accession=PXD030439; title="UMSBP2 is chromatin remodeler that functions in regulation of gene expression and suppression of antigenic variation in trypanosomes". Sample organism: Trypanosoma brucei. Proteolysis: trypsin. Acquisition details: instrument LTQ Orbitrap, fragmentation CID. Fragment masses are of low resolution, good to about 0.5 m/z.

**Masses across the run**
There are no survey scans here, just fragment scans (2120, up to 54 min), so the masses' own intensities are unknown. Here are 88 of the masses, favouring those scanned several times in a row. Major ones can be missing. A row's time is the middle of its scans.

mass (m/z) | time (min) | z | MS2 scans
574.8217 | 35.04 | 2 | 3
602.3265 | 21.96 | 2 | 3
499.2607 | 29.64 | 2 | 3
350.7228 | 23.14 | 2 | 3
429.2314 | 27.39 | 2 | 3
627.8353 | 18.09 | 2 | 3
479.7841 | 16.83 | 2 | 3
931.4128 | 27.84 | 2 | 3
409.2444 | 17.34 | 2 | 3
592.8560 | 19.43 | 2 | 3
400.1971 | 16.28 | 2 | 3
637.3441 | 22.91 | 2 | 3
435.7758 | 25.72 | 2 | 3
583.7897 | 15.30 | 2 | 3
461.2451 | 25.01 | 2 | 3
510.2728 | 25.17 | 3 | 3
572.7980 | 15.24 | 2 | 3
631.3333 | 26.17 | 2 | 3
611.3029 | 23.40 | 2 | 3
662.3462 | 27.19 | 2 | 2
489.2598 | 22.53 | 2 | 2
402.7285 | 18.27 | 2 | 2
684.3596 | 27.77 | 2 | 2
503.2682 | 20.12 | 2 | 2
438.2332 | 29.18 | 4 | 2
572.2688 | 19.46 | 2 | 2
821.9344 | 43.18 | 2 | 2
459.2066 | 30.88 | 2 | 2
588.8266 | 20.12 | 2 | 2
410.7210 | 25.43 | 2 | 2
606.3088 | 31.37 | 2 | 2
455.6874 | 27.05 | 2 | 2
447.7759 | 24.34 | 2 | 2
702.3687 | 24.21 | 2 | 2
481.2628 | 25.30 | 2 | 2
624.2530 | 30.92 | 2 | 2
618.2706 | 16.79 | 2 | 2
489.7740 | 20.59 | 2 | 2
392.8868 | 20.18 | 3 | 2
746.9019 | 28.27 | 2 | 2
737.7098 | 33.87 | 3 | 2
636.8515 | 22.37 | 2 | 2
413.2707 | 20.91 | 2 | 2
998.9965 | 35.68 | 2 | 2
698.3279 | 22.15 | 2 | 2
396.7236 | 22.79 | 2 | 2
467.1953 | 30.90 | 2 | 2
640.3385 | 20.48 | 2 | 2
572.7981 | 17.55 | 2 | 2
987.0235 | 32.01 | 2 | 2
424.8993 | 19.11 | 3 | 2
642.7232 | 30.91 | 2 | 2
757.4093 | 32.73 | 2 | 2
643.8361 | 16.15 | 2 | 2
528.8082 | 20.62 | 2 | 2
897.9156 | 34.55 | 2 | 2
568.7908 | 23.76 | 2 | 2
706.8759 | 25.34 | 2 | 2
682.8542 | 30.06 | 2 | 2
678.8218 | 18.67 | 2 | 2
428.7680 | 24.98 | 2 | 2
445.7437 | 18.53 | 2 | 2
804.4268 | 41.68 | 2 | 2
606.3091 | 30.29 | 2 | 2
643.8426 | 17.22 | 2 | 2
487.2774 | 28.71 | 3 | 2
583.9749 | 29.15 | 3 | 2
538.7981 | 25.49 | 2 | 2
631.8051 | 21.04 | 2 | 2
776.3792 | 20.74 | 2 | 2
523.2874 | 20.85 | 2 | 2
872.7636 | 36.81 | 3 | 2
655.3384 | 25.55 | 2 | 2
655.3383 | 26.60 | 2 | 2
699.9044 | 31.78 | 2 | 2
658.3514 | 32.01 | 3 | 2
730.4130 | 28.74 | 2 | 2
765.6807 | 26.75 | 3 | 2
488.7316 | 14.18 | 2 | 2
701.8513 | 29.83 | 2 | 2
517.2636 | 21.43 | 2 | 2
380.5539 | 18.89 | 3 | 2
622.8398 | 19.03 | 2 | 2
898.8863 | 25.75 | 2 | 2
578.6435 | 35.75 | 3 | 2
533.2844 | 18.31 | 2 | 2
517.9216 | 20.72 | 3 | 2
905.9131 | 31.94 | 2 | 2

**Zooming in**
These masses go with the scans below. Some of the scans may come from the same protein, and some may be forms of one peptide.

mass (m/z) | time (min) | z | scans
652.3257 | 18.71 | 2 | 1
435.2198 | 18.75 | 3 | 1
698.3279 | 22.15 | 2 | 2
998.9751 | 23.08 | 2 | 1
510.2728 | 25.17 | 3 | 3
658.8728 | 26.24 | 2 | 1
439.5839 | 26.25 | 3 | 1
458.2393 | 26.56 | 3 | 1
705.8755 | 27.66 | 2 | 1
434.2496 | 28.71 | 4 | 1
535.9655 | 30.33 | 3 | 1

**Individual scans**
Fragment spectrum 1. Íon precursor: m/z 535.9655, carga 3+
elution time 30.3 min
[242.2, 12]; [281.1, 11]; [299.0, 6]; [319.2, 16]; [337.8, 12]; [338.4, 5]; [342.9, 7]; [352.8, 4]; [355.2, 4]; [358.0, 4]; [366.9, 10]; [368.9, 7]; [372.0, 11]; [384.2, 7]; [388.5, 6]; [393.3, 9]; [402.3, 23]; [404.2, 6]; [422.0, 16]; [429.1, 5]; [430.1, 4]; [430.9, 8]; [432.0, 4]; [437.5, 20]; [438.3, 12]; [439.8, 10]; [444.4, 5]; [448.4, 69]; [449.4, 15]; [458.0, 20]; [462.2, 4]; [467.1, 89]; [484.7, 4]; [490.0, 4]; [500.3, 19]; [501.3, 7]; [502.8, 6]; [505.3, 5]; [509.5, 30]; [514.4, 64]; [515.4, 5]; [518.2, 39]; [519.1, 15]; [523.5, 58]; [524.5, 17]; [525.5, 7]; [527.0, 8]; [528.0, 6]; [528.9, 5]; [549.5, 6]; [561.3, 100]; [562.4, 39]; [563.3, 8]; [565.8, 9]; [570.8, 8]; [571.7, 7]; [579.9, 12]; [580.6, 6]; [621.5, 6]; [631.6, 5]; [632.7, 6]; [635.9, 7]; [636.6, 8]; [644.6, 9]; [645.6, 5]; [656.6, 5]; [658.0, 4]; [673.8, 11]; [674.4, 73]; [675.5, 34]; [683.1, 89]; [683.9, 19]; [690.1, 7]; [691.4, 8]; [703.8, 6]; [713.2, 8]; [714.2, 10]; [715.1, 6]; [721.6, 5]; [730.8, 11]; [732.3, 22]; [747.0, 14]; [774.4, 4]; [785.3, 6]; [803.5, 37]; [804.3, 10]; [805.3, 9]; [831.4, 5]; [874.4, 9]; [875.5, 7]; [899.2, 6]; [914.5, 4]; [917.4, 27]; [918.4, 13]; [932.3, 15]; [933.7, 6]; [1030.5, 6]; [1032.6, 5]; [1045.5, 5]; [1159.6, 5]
Peak identities: b2 = 242.2; y5²⁺ = 281.1; y3 = 319.2; y6²⁺ = 337.8; b6²⁺ = 366.9; b7-H2O²⁺ or y7-H2O²⁺ = 393.3; y7²⁺ or b7²⁺ = 402.3; y4 = 448.4; y4 M+1 = 449.4; b8-H2O²⁺ = 458.0; b8²⁺ = 467.1; b9-H2O²⁺ = 514.4; b9²⁺ = 523.5; y5 = 561.3; y5 M+1 = 562.4; b10²⁺ = 579.9; b11²⁺ = 644.6; y12-H2O²⁺ = 673.8; y6 = 674.4; y6 M+1 = 675.5; y12²⁺ = 683.1; b13²⁺ = 730.8; b6 = 732.3; y13²⁺ = 747.0; y7 or b7 = 803.5; y8 = 874.4; b8 = 932.3; b9 = 1045.5
Suggested sequence: LKTPYEAELIETAK - 99%
Source protein: Fructose-bisphosphate aldolase, glycosomal (ALD, P07752)

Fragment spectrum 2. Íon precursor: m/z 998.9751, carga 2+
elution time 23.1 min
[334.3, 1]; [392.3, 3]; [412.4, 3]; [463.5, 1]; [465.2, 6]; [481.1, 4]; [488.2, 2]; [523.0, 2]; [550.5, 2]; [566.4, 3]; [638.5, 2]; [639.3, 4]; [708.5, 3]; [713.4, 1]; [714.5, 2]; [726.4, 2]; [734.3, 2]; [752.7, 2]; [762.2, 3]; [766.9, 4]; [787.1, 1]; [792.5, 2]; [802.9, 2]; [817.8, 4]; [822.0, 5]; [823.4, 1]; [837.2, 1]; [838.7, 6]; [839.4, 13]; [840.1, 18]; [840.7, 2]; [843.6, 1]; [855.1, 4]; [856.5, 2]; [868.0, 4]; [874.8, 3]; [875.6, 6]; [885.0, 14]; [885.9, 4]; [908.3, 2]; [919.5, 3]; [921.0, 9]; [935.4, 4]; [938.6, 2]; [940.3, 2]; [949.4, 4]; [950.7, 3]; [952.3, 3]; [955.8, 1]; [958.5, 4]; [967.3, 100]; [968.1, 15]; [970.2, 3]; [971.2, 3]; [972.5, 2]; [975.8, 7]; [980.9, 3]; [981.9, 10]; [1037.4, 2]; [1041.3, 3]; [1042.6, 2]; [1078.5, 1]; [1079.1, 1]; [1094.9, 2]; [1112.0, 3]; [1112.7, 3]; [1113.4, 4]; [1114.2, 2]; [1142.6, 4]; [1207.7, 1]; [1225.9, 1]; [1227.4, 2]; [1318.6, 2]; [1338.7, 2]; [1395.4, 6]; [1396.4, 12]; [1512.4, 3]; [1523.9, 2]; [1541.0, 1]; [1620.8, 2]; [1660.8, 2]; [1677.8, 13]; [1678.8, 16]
Peak identities: y4 = 481.1; y6 = 639.3; y7 = 726.4; y15²⁺ = 762.2; y17²⁺ = 839.4; y8 = 855.1; y18²⁺ = 874.8; b9 = 885.0; b9 M+1 = 885.9; y9-H2O = 952.3; y9 = 970.2; y10 = 1041.3; b12 = 1142.6; y14 = 1395.4; y17-NH3 = 1660.8; y17 = 1677.8; y17 M+1 = 1678.8
Suggested sequence: M(+15.99)TAPGKGLLAADESTGSC(+57.02)SK - 99%
Source protein: Fructose-bisphosphate aldolase, glycosomal (ALD, P07752)

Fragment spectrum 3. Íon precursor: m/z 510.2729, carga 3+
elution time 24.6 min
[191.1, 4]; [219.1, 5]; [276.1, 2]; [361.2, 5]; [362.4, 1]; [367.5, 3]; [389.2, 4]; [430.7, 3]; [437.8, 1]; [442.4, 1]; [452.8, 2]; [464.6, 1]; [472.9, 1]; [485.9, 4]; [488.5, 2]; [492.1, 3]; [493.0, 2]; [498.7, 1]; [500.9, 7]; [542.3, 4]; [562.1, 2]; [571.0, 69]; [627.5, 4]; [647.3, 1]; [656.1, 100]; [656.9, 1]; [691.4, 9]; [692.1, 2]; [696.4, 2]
Peak identities: a2 = 191.1; b2 = 219.1; b3 = 276.1; a4 = 361.2; b4 = 389.2; y8²⁺ = 485.9; y10²⁺ = 571.0; y11²⁺ = 627.5; y12²⁺ = 656.1; y13²⁺ = 691.4
Suggested sequence: FAGIGLSNTAEHRR - 99%
Source protein: Fructose-bisphosphate aldolase, glycosomal (ALD, P07752)

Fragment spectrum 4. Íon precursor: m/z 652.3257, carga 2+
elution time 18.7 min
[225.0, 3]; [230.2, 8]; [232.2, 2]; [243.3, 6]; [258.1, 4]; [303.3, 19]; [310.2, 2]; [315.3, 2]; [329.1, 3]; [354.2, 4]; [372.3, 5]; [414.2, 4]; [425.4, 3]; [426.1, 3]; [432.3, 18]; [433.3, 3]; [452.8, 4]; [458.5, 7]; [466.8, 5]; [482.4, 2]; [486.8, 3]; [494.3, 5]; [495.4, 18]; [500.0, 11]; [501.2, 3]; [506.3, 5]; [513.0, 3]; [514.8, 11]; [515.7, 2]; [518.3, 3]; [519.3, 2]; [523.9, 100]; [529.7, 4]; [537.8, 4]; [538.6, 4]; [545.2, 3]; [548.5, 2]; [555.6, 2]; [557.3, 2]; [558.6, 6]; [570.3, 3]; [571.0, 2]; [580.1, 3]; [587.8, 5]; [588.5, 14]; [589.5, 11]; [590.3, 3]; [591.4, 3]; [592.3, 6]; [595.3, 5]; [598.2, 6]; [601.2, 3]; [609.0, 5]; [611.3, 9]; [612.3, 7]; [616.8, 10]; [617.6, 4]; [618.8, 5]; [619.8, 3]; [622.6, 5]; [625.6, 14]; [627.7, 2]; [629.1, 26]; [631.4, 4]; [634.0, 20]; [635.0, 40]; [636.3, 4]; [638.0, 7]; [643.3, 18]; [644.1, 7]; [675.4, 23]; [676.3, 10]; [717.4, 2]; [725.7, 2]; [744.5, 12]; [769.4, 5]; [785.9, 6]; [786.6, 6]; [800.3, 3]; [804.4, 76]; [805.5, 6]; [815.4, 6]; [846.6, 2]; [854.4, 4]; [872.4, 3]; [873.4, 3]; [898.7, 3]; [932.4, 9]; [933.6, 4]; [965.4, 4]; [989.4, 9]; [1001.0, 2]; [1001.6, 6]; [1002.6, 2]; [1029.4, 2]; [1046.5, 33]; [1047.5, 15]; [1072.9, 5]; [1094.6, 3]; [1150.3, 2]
Peak identities: a2 = 230.2; y2 = 232.2; b2 = 258.1; y3 = 303.3; b4-H2O = 354.2; b4 = 372.3; y4-H2O = 414.2; y4 = 432.3; y4 M+1 = 433.3; b5-H2O = 482.4; y10²⁺ = 495.4; b5 = 500.0; b5 M+1 = 501.2; y11-H2O²⁺ = 514.8; y11²⁺ = 523.9; y6-H2O = 570.3; y6 = 588.5; b6-H2O = 611.3; y12²⁺ = 616.8; b6 = 629.1; precursor-H2O²⁺ = 643.3; y7 = 675.4; y7 M+1 = 676.3; y8 = 804.4; y8 M+1 = 805.5; b9-H2O = 854.4; b9 = 872.4; y9 = 932.4; y9 M+1 = 933.6; y10 = 989.4; b10 = 1001.6; b10 M+1 = 1002.6; y11 = 1046.5; y11 M+1 = 1047.5
Suggested sequence: AWGGKESGVEAGR - 99%
Source protein: a variant or close relative of Fructose-bisphosphate aldolase, glycosomal (ALD, P07752)

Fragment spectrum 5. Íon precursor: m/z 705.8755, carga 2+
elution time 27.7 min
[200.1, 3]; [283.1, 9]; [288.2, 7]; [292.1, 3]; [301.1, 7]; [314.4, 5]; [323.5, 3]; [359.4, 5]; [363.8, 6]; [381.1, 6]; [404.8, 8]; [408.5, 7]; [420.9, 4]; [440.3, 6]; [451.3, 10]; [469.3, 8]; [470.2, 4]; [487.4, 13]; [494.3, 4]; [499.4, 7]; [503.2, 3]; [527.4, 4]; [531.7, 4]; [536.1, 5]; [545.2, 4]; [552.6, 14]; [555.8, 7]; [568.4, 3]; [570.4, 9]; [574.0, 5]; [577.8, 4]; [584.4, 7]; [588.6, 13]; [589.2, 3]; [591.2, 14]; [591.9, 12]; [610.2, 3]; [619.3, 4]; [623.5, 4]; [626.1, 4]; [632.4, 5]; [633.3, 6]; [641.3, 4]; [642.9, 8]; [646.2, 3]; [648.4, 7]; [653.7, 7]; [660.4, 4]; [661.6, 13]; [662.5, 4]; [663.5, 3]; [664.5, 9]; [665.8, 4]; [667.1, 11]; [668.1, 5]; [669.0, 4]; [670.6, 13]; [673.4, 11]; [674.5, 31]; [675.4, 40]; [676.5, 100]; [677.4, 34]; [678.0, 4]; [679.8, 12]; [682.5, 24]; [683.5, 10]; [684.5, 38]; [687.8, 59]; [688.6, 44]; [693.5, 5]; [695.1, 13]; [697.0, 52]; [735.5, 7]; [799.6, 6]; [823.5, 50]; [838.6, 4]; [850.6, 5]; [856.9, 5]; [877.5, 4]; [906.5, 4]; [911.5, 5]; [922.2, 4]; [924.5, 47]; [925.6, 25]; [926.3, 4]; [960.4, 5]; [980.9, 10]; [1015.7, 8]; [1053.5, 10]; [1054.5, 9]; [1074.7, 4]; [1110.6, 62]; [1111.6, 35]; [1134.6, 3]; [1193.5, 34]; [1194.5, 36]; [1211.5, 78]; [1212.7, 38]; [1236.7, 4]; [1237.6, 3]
Peak identities: b2 = 200.1; b3-H2O = 283.1; y2 = 288.2; b3 = 301.1; y3 = 451.3; b5-H2O = 469.3; b5 = 487.4; b6-H2O = 570.4; b6 = 588.6; y11-H2O²⁺ = 661.6; y11²⁺ = 670.6; y5 = 676.5; y5 M+1 = 677.4; precursor-H2O²⁺ = 697.0; b7 = 735.5; y6 = 823.5; y7-H2O = 906.5; y7 = 924.5; y7 M+1 = 925.6; b9 = 960.4; y8 = 1053.5; y9 = 1110.6; y9 M+1 = 1111.6; y10 = 1211.5; y10 M+1 = 1212.7; b11 = 1236.7; b11 M+1 = 1237.6
Suggested sequence: AKTGETFPQYLR - 99%
Source protein: Fructose-bisphosphate aldolase, glycosomal (ALD, P07752)

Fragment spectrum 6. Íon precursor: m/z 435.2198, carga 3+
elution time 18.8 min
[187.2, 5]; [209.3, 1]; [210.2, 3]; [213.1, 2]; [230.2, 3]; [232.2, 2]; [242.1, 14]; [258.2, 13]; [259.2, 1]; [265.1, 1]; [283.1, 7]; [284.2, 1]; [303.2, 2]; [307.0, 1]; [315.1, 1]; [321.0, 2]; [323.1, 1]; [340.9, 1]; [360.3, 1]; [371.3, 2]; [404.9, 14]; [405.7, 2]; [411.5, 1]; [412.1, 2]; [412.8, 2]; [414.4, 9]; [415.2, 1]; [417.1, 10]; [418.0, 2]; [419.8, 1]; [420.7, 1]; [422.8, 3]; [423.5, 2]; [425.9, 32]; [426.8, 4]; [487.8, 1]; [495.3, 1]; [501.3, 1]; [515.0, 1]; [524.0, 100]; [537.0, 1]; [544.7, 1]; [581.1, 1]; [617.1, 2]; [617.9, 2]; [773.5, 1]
The same neutral mass as scan 4, at another charge and at about the same time. Shared peaks include that scan's b2, y11²⁺ and y12²⁺.
Peak identities: a2 = 230.2; b2 = 258.2; y4-H2O = 414.4; y11²⁺ = 524.0; y12²⁺ = 617.1
Suggested sequence: AWGGKESGVEAGR - 99%
Source protein: a variant or close relative of Fructose-bisphosphate aldolase, glycosomal (ALD, P07752)

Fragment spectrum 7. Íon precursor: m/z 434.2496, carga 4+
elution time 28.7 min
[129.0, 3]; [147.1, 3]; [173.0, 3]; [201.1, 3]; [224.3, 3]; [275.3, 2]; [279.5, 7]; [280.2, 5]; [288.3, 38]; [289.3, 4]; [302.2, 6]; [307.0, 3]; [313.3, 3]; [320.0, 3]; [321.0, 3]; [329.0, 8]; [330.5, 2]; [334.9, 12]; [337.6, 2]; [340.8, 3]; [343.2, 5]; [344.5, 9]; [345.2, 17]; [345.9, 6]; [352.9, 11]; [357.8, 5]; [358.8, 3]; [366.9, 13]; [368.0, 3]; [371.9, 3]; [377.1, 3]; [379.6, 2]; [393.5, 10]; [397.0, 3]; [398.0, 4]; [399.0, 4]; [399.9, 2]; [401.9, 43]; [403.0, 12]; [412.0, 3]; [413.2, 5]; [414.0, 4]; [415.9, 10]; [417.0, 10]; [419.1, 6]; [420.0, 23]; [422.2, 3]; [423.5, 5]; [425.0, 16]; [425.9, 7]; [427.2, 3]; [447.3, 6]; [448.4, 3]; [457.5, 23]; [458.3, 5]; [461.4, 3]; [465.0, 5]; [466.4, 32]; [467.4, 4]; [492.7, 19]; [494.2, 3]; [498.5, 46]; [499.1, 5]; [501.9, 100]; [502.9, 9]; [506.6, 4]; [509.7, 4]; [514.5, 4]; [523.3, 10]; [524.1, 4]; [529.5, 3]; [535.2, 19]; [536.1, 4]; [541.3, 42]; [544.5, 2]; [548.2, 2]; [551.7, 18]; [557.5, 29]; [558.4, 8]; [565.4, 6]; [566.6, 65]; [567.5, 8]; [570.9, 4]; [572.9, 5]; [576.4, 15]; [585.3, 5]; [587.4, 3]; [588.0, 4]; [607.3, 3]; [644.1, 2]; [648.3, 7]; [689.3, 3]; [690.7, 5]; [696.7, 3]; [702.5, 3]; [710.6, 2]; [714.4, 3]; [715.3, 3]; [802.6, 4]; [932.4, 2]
Relative to scan 1, the neutral mass is about 128.09 Da heavier. Recurring here: that scan's b6²⁺, b8 and b9²⁺. Moved by the same mass, divided by the ion's charge: that scan's y3 to 447.3 (y4 here), y4 to 576.4 (y5 here), y5²⁺ to 345.2 (y6²⁺ here), y6²⁺ to 401.9 (y7²⁺ here).
Peak identities: y1 = 147.1; y2 = 275.3; b3 = 343.2; y6²⁺ = 345.2; b6²⁺ = 366.9; y7²⁺ = 401.9; y4 = 447.3; y8²⁺ = 466.4; y13³⁺ = 498.5; y9²⁺ = 501.9; b9²⁺ = 523.3; y14³⁺ = 541.3; y10-H2O²⁺ = 557.5; y10²⁺ = 566.6; y5 = 576.4; b8 = 932.4
Suggested sequence: LKTPYEAELIETAKK - 99%
Source protein: Fructose-bisphosphate aldolase, glycosomal (ALD, P07752)

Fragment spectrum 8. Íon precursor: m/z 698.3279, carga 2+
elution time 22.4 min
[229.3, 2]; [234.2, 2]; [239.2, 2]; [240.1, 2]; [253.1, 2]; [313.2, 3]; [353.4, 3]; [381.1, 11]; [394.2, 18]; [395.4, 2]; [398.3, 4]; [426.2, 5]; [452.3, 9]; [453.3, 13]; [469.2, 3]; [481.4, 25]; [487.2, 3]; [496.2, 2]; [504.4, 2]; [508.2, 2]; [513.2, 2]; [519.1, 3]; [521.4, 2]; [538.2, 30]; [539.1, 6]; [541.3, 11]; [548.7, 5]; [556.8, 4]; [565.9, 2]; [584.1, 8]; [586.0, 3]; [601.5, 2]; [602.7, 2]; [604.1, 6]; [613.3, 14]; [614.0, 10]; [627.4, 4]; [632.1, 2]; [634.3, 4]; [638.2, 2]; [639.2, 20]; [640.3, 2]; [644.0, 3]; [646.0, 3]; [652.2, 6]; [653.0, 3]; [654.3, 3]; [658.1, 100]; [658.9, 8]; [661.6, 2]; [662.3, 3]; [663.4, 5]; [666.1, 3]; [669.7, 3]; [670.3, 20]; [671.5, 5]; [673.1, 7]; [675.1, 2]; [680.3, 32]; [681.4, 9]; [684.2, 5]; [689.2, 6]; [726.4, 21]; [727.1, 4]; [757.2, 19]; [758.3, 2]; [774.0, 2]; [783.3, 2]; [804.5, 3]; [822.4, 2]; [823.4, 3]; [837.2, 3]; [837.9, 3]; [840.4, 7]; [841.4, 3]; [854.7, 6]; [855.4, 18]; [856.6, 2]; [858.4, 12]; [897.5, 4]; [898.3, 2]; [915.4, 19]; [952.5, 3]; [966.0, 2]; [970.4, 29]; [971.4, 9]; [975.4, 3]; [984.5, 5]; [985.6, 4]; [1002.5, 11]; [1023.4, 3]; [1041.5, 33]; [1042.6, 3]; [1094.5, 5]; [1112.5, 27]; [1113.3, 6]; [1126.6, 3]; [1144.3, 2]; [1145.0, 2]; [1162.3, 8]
Compared with scan 2, the neutral mass is about 601.29 Da lighter. Shared peaks include that scan's y4, y6, y7, y8, y9 and y10. Shifted by that mass: scan 2's b12 to 541.3 (b6 here).
Peak identities: y2 = 234.2; y3 = 394.2; y3 M+1 = 395.4; a5 = 398.3; b5 = 426.2; y4 = 481.4; y5 = 538.2; y5 M+1 = 539.1; b6 = 541.3; y12²⁺ = 613.3; y6 = 639.2; y6 M+1 = 640.3; b7 = 670.3; y7 = 726.4; b9-H2O = 840.4; b9-H2O M+1 = 841.4; y8 = 855.4; y8 M+1 = 856.6; b9 = 858.4; b10-H2O = 897.5; b10-H2O M+1 = 898.3; b10 = 915.4; y9 = 970.4; y9 M+1 = 971.4; b11-H2O = 984.5; b11 = 1002.5; y10-H2O = 1023.4; y10 = 1041.5; y10 M+1 = 1042.6; y11-H2O = 1094.5; y11 = 1112.5; y11 M+1 = 1113.3
Suggested sequence: GLLAADESTGSC(+57.02)SK - 99%
Source protein: Fructose-bisphosphate aldolase, glycosomal (ALD, P07752)

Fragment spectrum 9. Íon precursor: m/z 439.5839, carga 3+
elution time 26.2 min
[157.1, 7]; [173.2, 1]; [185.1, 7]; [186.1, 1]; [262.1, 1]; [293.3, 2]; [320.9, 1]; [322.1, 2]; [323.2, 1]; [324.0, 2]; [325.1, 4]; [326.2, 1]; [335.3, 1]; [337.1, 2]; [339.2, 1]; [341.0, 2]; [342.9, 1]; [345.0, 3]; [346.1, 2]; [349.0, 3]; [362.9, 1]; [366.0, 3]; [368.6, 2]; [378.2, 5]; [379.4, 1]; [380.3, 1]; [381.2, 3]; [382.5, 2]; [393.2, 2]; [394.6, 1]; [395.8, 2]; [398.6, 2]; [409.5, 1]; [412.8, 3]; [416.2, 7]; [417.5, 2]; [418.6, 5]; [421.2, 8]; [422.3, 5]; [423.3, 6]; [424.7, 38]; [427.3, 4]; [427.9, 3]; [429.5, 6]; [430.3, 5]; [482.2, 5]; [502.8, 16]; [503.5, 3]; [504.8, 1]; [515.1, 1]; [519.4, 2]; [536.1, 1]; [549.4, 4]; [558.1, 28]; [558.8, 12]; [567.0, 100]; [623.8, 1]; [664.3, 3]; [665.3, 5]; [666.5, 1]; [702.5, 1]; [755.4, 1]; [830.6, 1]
Peak identities: b2 = 185.1; y10²⁺ = 502.8; b6 or y11-H2O²⁺ = 558.1; y11²⁺ = 567.0
Suggested sequence: ALQSSAIKAWGGK - 95%
Source protein: a variant or close relative of Fructose-bisphosphate aldolase, glycosomal (ALD, P07752)

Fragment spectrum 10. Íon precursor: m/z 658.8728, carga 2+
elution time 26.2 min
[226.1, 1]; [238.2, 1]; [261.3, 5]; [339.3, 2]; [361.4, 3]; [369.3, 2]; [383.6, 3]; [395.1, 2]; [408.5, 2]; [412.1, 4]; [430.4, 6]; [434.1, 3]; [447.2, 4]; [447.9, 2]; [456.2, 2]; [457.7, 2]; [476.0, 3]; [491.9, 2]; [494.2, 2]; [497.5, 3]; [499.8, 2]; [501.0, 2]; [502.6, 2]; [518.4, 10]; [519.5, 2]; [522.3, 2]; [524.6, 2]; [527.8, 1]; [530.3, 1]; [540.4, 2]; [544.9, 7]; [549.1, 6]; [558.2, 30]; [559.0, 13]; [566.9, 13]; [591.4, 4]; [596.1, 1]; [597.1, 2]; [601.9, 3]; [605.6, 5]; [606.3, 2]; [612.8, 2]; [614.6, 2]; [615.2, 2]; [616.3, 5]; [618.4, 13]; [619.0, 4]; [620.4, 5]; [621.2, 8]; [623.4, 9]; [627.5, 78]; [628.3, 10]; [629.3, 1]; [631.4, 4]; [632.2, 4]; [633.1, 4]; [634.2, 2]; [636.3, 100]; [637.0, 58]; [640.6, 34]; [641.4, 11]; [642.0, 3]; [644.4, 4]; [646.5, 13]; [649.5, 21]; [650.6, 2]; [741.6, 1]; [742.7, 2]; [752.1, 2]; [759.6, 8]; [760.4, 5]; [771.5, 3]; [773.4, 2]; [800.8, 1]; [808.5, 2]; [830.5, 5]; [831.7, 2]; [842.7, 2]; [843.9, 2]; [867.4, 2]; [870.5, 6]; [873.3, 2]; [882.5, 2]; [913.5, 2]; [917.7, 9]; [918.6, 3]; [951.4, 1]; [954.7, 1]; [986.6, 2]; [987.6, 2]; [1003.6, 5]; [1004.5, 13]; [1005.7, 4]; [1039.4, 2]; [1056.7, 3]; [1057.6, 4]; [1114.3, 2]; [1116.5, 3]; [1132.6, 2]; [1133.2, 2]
Peak identities: y3 = 261.3; y4 = 447.2; y5 = 518.4; y5 M+1 = 519.5; b6 = 558.2; b6 M+1 = 559.0; y11²⁺ = 566.9; y12²⁺ = 623.4; y6 = 646.5; y7 = 759.6; y8 = 830.5; y8 M+1 = 831.7; b9 = 870.5; y9 = 917.7; y9 M+1 = 918.6; y10-H2O = 986.6; y10 = 1004.5; y10 M+1 = 1005.7; b10 = 1056.7
Suggested sequence: ALQSSAIKAWGGK - 99%
Source protein: a variant or close relative of Fructose-bisphosphate aldolase, glycosomal (ALD, P07752)

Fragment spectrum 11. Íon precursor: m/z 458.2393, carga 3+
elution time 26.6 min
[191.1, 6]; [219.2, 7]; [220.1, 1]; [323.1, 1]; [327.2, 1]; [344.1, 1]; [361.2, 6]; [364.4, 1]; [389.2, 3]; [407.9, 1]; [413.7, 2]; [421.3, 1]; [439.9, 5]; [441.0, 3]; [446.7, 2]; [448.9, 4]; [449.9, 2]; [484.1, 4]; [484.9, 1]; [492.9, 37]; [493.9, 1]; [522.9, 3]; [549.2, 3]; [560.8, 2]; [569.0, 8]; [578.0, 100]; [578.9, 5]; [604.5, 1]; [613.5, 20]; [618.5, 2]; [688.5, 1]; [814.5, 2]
Relative to scan 3, the neutral mass is about 156.10 Da lighter. The peaks in common include that scan's b2 and b4. Shifted by that mass, divided by the ion's charge: scan 3's y10²⁺ to 492.9 (y9²⁺ here), y12²⁺ to 578.0 (y11²⁺ here).
Peak identities: a2 = 191.1; b2 = 219.2; b4 = 389.2; y9²⁺ = 492.9; y11-H2O²⁺ = 569.0; y11²⁺ = 578.0; y5 or y12²⁺ = 613.5; y7 = 814.5
Suggested sequence: FAGIGLSNTAEHR - 99%
Source protein: Fructose-bisphosphate aldolase, glycosomal (ALD, P07752)

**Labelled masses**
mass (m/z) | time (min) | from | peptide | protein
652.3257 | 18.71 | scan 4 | AWGGKESGVEAGR | a variant or close relative of ALD
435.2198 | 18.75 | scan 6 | AWGGKESGVEAGR | a variant or close relative of ALD
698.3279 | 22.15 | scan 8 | GLLAADESTGSC(+57.02)SK | ALD
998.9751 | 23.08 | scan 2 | M(+15.99)TAPGKGLLAADESTGSC(+57.02)SK | ALD
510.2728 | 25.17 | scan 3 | FAGIGLSNTAEHRR | ALD
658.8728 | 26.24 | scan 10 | ALQSSAIKAWGGK | a variant or close relative of ALD
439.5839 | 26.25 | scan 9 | ALQSSAIKAWGGK | a variant or close relative of ALD
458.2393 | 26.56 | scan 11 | FAGIGLSNTAEHR | ALD
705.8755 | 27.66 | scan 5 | AKTGETFPQYLR | ALD
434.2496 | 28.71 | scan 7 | LKTPYEAELIETAKK | ALD
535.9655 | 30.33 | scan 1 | LKTPYEAELIETAK | ALD

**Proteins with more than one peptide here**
- Scans 1, 2, 3, 4, 5, 6, 7, 8, 9, 10 and 11: 9 peptides of Fructose-bisphosphate aldolase, glycosomal (ALD, P07752) or of its close relatives.